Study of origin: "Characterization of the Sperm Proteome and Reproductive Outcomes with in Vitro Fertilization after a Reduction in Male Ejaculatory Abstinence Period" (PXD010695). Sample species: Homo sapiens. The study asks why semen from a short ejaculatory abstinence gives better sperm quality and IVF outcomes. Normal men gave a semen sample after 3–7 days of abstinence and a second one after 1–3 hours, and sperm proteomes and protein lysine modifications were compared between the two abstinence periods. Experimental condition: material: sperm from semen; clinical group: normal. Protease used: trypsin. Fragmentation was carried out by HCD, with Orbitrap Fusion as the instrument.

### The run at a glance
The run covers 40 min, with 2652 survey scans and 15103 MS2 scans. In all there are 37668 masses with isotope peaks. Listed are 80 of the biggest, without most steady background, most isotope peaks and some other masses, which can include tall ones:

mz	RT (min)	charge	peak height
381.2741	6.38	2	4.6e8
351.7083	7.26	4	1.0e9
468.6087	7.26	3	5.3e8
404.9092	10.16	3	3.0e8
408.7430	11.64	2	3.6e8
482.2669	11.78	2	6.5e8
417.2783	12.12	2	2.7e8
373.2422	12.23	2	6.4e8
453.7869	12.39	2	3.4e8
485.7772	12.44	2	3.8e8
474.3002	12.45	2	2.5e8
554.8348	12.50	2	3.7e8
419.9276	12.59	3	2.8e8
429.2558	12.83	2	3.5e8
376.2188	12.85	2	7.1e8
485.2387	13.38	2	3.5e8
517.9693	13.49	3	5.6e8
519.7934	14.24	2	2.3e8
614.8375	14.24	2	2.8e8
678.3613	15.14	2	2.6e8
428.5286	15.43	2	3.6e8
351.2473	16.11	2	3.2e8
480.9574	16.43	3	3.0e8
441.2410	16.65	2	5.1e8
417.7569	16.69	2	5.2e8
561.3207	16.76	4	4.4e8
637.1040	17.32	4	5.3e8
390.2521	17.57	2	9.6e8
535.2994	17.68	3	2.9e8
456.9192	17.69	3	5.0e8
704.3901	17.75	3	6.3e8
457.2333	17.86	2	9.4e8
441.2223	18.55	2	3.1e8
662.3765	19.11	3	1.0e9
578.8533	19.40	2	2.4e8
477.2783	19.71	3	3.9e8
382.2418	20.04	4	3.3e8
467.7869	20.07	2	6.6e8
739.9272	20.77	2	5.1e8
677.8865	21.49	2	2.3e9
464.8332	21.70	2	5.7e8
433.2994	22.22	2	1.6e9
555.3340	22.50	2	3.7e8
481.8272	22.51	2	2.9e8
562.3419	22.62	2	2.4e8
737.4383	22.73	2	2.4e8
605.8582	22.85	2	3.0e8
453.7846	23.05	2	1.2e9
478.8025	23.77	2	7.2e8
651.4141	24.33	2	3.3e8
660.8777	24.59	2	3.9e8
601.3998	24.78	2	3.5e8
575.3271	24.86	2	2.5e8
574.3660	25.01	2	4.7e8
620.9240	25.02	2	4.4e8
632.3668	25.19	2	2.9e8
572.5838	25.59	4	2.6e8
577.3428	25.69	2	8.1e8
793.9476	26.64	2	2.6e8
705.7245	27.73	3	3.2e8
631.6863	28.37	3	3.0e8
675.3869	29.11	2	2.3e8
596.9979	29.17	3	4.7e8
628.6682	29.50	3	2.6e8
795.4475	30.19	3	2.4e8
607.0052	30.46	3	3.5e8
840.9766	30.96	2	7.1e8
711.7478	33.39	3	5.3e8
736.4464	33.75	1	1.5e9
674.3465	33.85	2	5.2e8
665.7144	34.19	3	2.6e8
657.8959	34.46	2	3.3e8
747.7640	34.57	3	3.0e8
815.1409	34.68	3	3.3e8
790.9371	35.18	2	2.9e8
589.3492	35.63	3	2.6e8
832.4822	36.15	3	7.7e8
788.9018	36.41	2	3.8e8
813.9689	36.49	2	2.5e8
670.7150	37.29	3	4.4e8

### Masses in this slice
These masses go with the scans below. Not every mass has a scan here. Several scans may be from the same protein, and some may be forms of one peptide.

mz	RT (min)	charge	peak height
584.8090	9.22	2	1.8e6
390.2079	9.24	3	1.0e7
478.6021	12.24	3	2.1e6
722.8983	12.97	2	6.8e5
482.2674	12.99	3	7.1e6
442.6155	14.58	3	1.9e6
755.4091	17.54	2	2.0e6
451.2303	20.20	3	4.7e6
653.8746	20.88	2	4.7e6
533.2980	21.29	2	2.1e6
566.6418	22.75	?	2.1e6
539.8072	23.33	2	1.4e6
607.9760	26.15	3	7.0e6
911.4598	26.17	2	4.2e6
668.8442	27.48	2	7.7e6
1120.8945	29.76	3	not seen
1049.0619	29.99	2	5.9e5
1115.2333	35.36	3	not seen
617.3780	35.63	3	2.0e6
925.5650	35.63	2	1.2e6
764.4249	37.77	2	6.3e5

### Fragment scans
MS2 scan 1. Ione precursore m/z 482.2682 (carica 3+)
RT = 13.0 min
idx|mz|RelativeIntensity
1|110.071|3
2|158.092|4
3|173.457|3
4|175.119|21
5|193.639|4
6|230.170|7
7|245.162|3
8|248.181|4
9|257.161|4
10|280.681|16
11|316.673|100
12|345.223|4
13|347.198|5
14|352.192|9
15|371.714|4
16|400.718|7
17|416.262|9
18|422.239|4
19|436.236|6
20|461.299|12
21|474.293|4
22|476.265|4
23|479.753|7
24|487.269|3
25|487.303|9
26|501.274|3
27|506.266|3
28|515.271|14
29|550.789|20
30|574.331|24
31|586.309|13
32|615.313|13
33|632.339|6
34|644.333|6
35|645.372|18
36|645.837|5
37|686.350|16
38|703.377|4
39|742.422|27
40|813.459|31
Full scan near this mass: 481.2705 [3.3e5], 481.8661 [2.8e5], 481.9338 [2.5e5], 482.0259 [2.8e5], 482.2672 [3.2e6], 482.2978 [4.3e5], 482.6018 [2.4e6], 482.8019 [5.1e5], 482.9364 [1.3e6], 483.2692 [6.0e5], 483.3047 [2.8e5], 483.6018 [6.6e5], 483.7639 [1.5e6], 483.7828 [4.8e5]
Peptide call: [TMT6plex]-RMDAPASAAAVR, secure, 99%
Annotation: y(1) 175.119 | y(3) 345.223 | y(4) 416.262 | y(5) 487.303 | y(6) 574.331 | y(7) 645.372 | y(8) 742.422 | y(8)²⁺ 371.714 | y(9) 813.459 | b(1)²⁺ 193.639 | b(3) 632.339 | b(3)²⁺ 316.673 | b(4) 703.377 | b(4)²⁺ 352.192 | b(5)²⁺ 400.718 | b(6)²⁺ 436.236 | b(7)²⁺ 479.753 | b(8)²⁺ 515.271 | b(9)²⁺ 550.789 | b(10)²⁺ 586.309 | y(1)-NH3 158.092 | y(2)-NH3 257.161 | b(3)-NH3 615.313 | b(4)-NH3 686.350 | b(8)-H2O²⁺ 506.266 | prec-H2O³⁺ 476.265 | cleaved tag 230.170

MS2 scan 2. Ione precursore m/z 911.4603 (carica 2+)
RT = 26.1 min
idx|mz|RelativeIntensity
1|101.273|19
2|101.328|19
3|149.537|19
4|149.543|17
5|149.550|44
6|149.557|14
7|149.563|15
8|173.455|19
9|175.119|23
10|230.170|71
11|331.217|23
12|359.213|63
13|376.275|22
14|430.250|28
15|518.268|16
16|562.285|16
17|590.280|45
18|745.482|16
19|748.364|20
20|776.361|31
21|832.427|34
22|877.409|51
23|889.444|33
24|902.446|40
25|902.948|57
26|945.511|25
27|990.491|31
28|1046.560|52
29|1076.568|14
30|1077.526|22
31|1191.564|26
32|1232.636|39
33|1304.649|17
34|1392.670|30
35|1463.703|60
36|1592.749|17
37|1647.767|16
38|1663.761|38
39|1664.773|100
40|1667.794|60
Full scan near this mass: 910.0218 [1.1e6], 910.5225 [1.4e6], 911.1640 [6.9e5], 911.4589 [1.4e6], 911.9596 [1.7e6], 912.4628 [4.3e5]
Peptide call: [TMT6plex]-EAC[Carbamidomethyl]WTISNITAGNR, secure, 99%
Annotation: y(1) 175.119 | y(5) 518.268 | y(8) 832.427 | y(9) 945.511 | y(10) 1046.560 | y(11) 1232.636 | y(12) 1392.670 | y(13) 1463.703 | b(1) 359.213 | b(2) 430.250 | b(3) 590.280 | b(4) 776.361 | b(5) 877.409 | b(6) 990.491 | b(7) 1077.526 | b(8) 1191.564 | b(9) 1304.649 | a(1) 331.217 | a(3) 562.285 | a(4) 748.364 | prec-H2O²⁺ 902.446 | prec-NH3²⁺ 902.948 | cleaved tag 230.170

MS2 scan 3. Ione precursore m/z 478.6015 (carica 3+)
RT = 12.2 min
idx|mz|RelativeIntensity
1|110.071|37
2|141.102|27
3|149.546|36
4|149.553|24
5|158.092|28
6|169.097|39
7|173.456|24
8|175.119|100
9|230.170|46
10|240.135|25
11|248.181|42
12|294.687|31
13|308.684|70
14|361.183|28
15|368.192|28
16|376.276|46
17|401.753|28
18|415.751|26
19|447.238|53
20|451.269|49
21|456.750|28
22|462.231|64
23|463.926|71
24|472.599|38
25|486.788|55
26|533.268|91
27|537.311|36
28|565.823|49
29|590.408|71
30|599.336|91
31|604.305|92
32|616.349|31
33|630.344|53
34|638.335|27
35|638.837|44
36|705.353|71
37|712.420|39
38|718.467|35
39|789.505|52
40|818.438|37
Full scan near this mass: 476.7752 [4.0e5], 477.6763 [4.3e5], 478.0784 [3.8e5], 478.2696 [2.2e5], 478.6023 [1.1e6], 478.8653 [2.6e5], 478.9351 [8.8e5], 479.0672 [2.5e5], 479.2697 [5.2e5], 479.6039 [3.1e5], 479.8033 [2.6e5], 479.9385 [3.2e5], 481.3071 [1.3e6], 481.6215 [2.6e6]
Peptide call: [TMT6plex]-RTELTAATGER, secure, 99%
Annotation: y(1) 175.119 | y(3) 361.183 | y(4) 462.231 | y(5) 533.268 | y(6) 604.305 | y(7) 705.353 | y(8) 818.438 | b(3)²⁺ 308.684 | b(5)²⁺ 415.751 | b(6)²⁺ 451.269 | b(7)²⁺ 486.788 | b(8)²⁺ 537.311 | b(9)²⁺ 565.823 | b(10)²⁺ 630.344 | y(1)-NH3 158.092 | b(3)-NH3 599.336 | b(4)-NH3 712.420 | prec-H2O³⁺ 472.599 | cleaved tag 230.170

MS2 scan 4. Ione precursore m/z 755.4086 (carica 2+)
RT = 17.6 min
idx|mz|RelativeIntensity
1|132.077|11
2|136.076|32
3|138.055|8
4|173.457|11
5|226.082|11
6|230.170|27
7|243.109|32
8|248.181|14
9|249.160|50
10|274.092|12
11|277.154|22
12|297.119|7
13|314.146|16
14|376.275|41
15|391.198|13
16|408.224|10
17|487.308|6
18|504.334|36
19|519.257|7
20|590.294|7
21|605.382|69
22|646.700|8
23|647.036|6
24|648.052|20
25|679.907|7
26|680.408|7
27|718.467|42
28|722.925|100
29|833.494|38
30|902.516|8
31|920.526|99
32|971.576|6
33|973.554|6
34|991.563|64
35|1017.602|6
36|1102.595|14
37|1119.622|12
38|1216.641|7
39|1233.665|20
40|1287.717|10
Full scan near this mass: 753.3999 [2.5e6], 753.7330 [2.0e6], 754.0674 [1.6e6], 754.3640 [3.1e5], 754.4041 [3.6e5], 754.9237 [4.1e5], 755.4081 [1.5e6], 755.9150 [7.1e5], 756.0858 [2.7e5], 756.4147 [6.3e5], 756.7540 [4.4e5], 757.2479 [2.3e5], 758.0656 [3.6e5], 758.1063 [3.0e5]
Peptide call: YINQASDLTQK[TMT6plex], secure, 99%
Annotation: y(1) 376.275 | y(2) 504.334 | y(3) 605.382 | y(4) 718.467 | y(5) 833.494 | y(6) 920.526 | y(7) 991.563 | y(8) 1119.622 | y(9) 1233.665 | b(2) 277.154 | b(3) 391.198 | b(4) 519.257 | b(5) 590.294 | y(2)-NH3 487.308 | y(6)-H2O 902.516 | y(7)-H2O 973.554 | y(8)-NH3 1102.595 | y(9)-NH3 1216.641 | a(2) 249.160 | int NQ 243.109 | int NQA 314.146 | Imm-Y 136.076 | cleaved tag 230.170

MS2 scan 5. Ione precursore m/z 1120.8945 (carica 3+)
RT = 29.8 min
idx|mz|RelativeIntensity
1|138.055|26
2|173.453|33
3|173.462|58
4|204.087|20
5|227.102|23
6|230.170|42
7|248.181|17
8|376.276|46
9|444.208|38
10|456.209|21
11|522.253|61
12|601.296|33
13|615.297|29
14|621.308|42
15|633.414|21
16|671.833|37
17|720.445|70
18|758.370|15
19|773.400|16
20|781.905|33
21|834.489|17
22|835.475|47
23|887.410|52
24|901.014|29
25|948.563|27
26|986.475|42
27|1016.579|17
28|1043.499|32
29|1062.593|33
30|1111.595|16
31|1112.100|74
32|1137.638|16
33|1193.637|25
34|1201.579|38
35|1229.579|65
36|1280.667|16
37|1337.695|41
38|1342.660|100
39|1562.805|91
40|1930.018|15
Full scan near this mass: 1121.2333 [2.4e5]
Peptide call: [TMT6plex]-FEDHEVGWLPETQPQGSMNLDSGSLK[TMT6plex] as its M+1 isotope, secure, 98%
Annotation: y(1) 376.276 | y(4) 633.414 | y(5) 720.445 | y(6) 835.475 | y(7) 948.563 | y(8) 1062.593 | y(9) 1193.637 | y(10) 1280.667 | y(11) 1337.695 | y(13) 1562.805 | y(13)²⁺ 781.905 | b(3) 621.308 | b(4) 758.370 | b(5) 887.410 | b(5)²⁺ 444.208 | b(6) 986.475 | b(7) 1043.499 | b(7)²⁺ 522.253 | b(8) 1229.579 | b(8)²⁺ 615.297 | b(9) 1342.660 | b(9)²⁺ 671.833 | y(13)-NH3²⁺ 773.400 | a(8) 1201.579 | int PE 227.102 | int PETQ 456.209 | cleaved tag 230.170

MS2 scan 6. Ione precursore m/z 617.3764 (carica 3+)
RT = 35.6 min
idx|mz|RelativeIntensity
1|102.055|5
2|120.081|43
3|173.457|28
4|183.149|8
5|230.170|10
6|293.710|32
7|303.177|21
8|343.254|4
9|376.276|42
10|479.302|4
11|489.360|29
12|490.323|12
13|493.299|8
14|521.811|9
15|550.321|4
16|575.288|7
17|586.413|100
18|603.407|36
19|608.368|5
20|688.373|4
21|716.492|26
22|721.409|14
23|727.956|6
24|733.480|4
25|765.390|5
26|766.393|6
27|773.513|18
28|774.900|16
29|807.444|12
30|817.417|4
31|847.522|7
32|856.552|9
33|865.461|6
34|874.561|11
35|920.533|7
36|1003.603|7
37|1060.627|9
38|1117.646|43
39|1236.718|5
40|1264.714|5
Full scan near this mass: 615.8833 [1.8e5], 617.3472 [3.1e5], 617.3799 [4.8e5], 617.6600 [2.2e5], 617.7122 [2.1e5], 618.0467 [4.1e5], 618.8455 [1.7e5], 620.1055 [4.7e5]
Peptide call: [TMT6plex]-LFILGTEGGFPLK[TMT6plex], secure, 99%
Annotation: y(1) 376.276 | y(2) 489.360 | y(3) 586.413 | y(3)²⁺ 293.710 | y(4) 733.480 | y(6) 847.522 | b(1) 343.254 | b(2) 490.323 | b(3) 603.407 | b(4) 716.492 | b(5) 773.513 | b(6) 874.561 | b(7) 1003.603 | b(8) 1060.627 | b(9) 1117.646 | b(10) 1264.714 | b(6)-H2O 856.552 | a(10) 1236.718 | Imm-E 102.055 | Imm-F 120.081 | cleaved tag 230.170

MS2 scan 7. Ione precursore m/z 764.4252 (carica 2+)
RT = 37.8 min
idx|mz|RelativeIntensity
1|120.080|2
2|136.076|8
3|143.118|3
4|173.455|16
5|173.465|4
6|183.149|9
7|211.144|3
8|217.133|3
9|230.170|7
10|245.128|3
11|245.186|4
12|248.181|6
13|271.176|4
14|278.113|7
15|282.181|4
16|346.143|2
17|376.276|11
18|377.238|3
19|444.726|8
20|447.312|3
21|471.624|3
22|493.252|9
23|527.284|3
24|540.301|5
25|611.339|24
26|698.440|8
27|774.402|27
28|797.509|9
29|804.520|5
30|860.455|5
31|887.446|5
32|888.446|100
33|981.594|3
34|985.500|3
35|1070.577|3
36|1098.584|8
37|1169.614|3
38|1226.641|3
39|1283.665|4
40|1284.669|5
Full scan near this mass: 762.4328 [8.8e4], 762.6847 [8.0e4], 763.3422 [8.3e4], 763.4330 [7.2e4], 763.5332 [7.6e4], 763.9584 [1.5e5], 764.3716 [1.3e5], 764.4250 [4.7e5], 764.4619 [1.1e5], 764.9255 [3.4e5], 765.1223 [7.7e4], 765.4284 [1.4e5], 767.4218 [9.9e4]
Peptide call: [TMT6plex]-FYAYNPLAGGLL, secure, 99%
Annotation: y(2) 245.186 | b(1) 377.238 | b(2) 540.301 | b(3) 611.339 | b(4) 774.402 | b(5) 888.446 | b(6) 985.500 | b(7) 1098.584 | b(8) 1169.614 | b(9) 1226.641 | b(10) 1283.665 | a(5) 860.455 | int PL-CO 183.149 | int PL 211.144 | int YN 278.113 | int PLA 282.181 | Imm-F 120.080 | Imm-Y 136.076 | cleaved tag 230.170 | b(10) iso1 1284.669

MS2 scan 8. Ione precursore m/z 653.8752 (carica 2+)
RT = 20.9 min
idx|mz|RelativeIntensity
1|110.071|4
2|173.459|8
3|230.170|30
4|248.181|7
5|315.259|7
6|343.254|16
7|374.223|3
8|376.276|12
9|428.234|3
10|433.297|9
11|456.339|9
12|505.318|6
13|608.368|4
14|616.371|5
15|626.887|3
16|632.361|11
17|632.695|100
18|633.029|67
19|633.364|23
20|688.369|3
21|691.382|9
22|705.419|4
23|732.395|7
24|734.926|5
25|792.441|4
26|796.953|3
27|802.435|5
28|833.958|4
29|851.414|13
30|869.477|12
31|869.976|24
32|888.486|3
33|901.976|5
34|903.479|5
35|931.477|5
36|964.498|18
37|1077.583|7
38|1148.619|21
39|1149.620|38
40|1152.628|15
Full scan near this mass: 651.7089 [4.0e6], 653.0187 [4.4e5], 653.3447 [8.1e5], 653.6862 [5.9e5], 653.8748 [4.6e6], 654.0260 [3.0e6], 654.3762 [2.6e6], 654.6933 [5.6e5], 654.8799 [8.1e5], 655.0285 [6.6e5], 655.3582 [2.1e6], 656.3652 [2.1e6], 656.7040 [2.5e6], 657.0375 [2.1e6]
Peptide call: [TMT6plex]-LLC[Carbamidomethyl]GEEK[TMT6plex], secure, 99%
Annotation: y(1) 376.276 | y(2) 505.318 | y(4) 691.382 | y(5) 851.414 | y(6) 964.498 | b(1) 343.254 | b(2) 456.339 | b(3) 616.371 | b(5) 802.435 | b(6) 931.477 | a(1) 315.259 | a(6) 903.479 | cleaved tag 230.170

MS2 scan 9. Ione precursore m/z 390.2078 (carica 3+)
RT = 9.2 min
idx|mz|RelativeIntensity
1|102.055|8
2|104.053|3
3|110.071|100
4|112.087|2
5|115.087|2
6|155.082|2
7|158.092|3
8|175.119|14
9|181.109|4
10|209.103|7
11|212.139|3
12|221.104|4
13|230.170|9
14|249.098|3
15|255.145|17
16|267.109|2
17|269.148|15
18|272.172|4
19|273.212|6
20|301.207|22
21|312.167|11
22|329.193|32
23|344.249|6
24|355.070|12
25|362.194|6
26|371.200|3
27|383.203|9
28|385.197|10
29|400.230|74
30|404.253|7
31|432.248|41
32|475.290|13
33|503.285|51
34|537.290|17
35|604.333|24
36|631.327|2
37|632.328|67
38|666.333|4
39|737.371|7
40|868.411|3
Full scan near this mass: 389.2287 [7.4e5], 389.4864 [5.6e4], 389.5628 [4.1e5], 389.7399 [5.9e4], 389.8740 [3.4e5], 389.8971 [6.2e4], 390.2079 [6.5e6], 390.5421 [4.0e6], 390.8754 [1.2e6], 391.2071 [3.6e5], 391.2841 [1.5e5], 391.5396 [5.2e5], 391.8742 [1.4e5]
Peptide call: [TMT6plex]-AMAEHAGPR, secure, 99%
Annotation: y(1) 175.119 | y(2) 272.172 | y(3) 329.193 | y(4) 400.230 | y(5) 537.290 | y(5)²⁺ 269.148 | y(6) 666.333 | y(7) 737.371 | y(8) 868.411 | b(1) 301.207 | b(2) 432.248 | b(3) 503.285 | b(4) 632.328 | b(5)²⁺ 385.197 | y(1)-NH3 158.092 | y(2)-NH3 255.145 | y(3)-NH3 312.167 | y(4)-NH3 383.203 | a(1) 273.212 | a(2) 404.253 | a(3) 475.290 | a(4) 604.333 | int GP 155.082 | int HA-CO 181.109 | int HA 209.103 | int EH-H2O 249.098 | int EH 267.109 | Imm-E 102.055 | Imm-M 104.053 | Imm-H 110.071 | Imm-R-NH3 112.087 | cleaved tag 230.170

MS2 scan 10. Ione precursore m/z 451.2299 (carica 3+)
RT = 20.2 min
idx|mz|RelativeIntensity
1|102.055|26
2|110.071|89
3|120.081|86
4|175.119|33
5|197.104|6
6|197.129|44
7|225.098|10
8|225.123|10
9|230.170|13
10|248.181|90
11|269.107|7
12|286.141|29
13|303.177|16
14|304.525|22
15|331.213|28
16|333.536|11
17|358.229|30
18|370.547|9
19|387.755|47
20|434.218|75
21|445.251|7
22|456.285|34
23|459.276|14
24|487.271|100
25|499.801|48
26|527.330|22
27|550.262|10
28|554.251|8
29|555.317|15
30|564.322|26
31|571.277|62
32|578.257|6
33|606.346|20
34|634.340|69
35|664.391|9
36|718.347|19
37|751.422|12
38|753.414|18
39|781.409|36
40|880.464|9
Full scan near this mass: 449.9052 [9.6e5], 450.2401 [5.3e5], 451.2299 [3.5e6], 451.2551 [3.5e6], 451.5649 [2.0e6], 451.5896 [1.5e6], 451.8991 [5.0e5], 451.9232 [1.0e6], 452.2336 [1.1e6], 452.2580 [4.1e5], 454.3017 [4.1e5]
Peptide call: [TMT6plex]-QEFFHMQR, secure, 99%
Annotation: y(1) 175.119 | y(2) 303.177 | y(3) 434.218 | y(4) 571.277 | y(4)²⁺ 286.141 | y(5) 718.347 | b(1) 358.229 | b(2) 487.271 | b(3) 634.340 | b(4) 781.409 | y(4)-NH3 554.251 | a(2) 459.276 | a(3) 606.346 | a(4) 753.414 | int HM 269.107 | Imm-E 102.055 | Imm-H 110.071 | Imm-F 120.081 | cleaved tag 230.170

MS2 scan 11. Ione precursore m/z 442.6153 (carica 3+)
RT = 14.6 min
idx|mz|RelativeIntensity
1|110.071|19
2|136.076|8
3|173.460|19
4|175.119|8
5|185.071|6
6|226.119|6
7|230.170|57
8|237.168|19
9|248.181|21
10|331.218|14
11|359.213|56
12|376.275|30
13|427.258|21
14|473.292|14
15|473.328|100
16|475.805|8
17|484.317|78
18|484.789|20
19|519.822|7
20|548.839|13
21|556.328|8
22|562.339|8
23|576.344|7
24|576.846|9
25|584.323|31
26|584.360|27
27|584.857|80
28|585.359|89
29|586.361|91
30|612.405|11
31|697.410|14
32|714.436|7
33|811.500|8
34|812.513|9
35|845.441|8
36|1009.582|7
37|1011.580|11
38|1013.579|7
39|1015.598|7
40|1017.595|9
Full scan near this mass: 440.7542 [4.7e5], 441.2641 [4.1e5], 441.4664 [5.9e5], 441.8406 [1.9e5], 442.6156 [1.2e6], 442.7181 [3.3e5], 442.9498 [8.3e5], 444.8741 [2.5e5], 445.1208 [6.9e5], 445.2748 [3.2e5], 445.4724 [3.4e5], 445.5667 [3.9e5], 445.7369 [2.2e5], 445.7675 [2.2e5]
Peptide call: [TMT6plex]-EPQLRPK[TMT6plex], secure, 99%
Annotation: y(1) 376.275 | y(2) 473.328 | y(2)²⁺ 237.168 | y(6)²⁺ 484.317 | b(1) 359.213 | b(3) 584.323 | b(4) 697.410 | b(5)²⁺ 427.258 | y(3)-NH3 612.405 | y(6)-NH3²⁺ 475.805 | a(1) 331.218 | a(3) 556.328 | int PQ 226.119 | cleaved tag 230.170

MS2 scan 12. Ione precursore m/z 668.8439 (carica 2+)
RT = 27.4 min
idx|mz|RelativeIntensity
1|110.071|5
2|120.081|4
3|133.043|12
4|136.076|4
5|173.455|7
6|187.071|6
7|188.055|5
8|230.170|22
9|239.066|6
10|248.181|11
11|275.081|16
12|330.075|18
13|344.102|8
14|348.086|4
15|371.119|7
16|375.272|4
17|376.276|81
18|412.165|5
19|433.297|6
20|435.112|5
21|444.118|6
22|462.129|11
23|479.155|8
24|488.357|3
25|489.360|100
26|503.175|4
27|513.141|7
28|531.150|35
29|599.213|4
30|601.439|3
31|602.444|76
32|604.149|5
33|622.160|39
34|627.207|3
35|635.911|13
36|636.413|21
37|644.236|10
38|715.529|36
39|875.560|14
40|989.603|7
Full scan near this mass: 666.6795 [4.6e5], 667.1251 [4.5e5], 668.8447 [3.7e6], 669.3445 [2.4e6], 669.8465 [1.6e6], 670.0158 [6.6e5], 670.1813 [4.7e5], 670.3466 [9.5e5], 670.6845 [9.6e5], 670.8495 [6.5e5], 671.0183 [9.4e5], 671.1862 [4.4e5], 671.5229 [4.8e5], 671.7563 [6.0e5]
Peptide call: no reliable match

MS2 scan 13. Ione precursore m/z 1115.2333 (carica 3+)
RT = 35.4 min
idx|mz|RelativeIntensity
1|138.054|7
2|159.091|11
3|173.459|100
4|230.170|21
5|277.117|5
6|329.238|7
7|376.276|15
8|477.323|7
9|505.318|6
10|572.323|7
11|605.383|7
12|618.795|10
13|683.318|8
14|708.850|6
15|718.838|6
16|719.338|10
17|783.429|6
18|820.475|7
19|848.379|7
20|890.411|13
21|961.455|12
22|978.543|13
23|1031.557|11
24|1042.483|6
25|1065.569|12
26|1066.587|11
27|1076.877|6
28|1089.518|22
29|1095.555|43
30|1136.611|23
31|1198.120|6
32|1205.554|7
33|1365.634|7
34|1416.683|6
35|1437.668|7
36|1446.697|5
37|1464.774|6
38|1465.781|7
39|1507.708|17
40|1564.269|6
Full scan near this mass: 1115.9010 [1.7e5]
Peptide call: [TMT6plex]-NENC[Carbamidomethyl]TLQFEAAWALTNIASGTSQQTK[TMT6plex] as its M+2 isotope, favoured, 80%; or [TMT6plex]-NENC[Carbamidomethyl]TLQFEAAWALTN[Deamidated]IASGTSQQTK[TMT6plex] as its M+1 isotope, outside chance, 20%
Annotation for the leading candidate: y(1) 376.276 | y(2) 477.323 | y(3) 605.383 | y(5) 820.475 | y(7) 978.543 | y(8) 1065.569 | y(9) 1136.611 | b(5) 848.379 | b(6) 961.455 | b(7) 1089.518 | b(9) 1365.634 | b(11) 1507.708 | Imm-W 159.091 | cleaved tag 230.170

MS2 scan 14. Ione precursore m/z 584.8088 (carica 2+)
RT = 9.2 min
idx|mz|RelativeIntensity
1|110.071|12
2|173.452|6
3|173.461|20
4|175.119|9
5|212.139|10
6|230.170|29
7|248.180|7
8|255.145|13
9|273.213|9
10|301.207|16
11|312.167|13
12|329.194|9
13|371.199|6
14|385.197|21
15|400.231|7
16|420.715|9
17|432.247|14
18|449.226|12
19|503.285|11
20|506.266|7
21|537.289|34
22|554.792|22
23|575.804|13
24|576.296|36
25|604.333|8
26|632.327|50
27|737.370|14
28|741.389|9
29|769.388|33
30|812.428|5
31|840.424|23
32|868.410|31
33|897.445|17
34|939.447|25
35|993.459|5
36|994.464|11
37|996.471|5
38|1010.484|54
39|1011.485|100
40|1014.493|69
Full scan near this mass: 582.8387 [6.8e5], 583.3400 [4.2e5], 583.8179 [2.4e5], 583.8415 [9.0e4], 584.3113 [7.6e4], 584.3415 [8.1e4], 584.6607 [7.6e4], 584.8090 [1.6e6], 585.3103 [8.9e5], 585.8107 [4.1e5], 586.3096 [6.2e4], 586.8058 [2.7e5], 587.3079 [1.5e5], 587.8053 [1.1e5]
The same neutral mass as scan 9, in a different charge state and at about the same time. The peaks in common include that scan's b(4), b(5)²⁺, y(1), y(3), y(4), y(5), y(7) and y(8).
Peptide call: [TMT6plex]-AMAEHAGPR, secure, 99%
Annotation: y(1) 175.119 | y(3) 329.194 | y(4) 400.231 | y(5) 537.289 | y(7) 737.370 | y(8) 868.410 | b(1) 301.207 | b(2) 432.247 | b(3) 503.285 | b(4) 632.327 | b(5) 769.388 | b(5)²⁺ 385.197 | b(6) 840.424 | b(6)²⁺ 420.715 | b(7) 897.445 | b(7)²⁺ 449.226 | y(2)-NH3 255.145 | y(3)-NH3 312.167 | a(1) 273.213 | a(4) 604.333 | a(5) 741.389 | a(6) 812.428 | prec-H2O²⁺ 575.804 | prec-NH3²⁺ 576.296 | Imm-H 110.071 | cleaved tag 230.170

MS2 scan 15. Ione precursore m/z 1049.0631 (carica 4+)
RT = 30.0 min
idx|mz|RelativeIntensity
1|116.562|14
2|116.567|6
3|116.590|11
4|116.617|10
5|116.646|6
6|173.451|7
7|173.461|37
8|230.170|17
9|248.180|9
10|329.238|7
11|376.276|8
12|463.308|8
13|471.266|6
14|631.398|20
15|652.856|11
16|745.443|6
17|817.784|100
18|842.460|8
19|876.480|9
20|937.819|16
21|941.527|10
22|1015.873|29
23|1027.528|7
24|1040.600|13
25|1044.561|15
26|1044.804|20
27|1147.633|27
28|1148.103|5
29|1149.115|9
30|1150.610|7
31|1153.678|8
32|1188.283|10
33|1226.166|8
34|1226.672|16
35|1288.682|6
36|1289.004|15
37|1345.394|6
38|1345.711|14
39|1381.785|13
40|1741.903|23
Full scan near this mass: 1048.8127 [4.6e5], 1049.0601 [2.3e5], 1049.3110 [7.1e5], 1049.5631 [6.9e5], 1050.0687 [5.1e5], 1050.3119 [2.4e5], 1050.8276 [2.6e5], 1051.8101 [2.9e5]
Peptide call: unidentified

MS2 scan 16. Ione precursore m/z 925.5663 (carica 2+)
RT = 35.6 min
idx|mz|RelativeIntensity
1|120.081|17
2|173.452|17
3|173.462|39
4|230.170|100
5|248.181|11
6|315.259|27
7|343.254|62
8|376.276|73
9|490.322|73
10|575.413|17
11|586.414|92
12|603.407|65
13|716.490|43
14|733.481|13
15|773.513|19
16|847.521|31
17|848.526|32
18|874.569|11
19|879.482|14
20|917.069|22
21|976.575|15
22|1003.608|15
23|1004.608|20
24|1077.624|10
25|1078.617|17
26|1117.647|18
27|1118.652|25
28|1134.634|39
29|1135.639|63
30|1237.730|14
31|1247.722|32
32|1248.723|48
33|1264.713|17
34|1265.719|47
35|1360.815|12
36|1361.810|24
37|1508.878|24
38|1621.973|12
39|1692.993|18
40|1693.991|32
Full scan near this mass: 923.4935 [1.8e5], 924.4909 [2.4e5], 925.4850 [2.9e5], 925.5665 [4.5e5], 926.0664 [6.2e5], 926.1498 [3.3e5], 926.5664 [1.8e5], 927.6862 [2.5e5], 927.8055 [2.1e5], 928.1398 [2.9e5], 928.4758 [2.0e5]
Same neutral mass as scan 6, at another charge and at about the same time. Shared peaks include scan 6's b(5), b(7), b(9), b(10), y(1), y(3), y(4) and y(6).
Peptide call: [TMT6plex]-LFILGTEGGFPLK[TMT6plex], secure, 99%
Annotation: y(1) 376.276 | y(3) 586.414 | y(4) 733.481 | y(6) 847.521 | y(7) 976.575 | y(8) 1077.624 | y(9) 1134.634 | y(10) 1247.722 | y(11) 1360.815 | b(1) 343.254 | b(2) 490.322 | b(3) 603.407 | b(4) 716.490 | b(5) 773.513 | b(7) 1003.608 | b(9) 1117.647 | b(10) 1264.713 | a(1) 315.259 | a(3) 575.413 | Imm-F 120.081 | cleaved tag 230.170 | y(6) iso1 848.526 | b(9) iso1 1118.652 | y(10) iso1 1248.723

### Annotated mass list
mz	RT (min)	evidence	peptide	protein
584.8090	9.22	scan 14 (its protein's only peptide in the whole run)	[TMT6plex]-AMAEHAGPR	MROH1 (rests on one peptide)
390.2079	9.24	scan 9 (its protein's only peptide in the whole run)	[TMT6plex]-AMAEHAGPR	MROH1 (rests on one peptide)
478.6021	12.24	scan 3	[TMT6plex]-RTELTAATGER	DIP2B
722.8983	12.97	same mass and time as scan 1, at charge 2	[TMT6plex]-RMDAPASAAAVR	AKR7A2
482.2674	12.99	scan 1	[TMT6plex]-RMDAPASAAAVR	AKR7A2
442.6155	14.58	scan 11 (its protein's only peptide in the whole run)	[TMT6plex]-EPQLRPK[TMT6plex]	TEX35 (rests on one peptide)
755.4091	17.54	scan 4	YINQASDLTQK[TMT6plex]	CFAP58
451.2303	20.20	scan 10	[TMT6plex]-QEFFHMQR	CFAP58
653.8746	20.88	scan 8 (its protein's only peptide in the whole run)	[TMT6plex]-LLC[Carbamidomethyl]GEEK[TMT6plex]	RIMOC1 (rests on one peptide)
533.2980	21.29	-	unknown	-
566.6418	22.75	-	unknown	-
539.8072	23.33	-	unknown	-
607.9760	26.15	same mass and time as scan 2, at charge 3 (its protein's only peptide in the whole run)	[TMT6plex]-EAC[Carbamidomethyl]WTISNITAGNR	KPNA6 (or a close relative) (rests on one peptide)
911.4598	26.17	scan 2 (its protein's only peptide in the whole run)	[TMT6plex]-EAC[Carbamidomethyl]WTISNITAGNR	KPNA6 (or a close relative) (rests on one peptide)
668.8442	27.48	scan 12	unknown	-
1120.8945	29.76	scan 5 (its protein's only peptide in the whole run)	[TMT6plex]-FEDHEVGWLPETQPQGSMNLDSGSLK[TMT6plex] as its M+1 isotope	SHROOM1 (rests on one peptide)
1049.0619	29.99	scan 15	unknown	-
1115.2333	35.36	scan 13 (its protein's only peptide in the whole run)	[TMT6plex]-NENC[Carbamidomethyl]TLQFEAAWALTNIASGTSQQTK[TMT6plex] as its M+2 isotope (uncertain)	KPNA6 (rests on one peptide)
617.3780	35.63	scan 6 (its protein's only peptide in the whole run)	[TMT6plex]-LFILGTEGGFPLK[TMT6plex]	DYNC2I2 (rests on one peptide)
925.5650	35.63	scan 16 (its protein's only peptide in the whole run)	[TMT6plex]-LFILGTEGGFPLK[TMT6plex]	DYNC2I2 (rests on one peptide)
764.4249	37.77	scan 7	[TMT6plex]-FYAYNPLAGGLL	AKR7A2 (or a close relative)

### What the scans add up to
- Scans 1 and 7: 2 peptides of Aflatoxin B1 aldehyde reductase member 2 (AKR7A2, O43488). These scans cover residues 50-61 and 222-233 of its 359 residues. 1 of the peptides could also come from a close relative.
- Scans 2 and 13: 2 peptides of Importin subunit alpha-7 (KPNA6, O60684). These scans cover residues 136-161 and 355-368 of its 536 residues. 1 of the peptides could also come from a close relative.
- Scans 4 and 10: 2 peptides of Cilia- and flagella-associated protein 58 (CFAP58, Q5T655). These scans cover residues 445-455 and 681-688 of its 872 residues.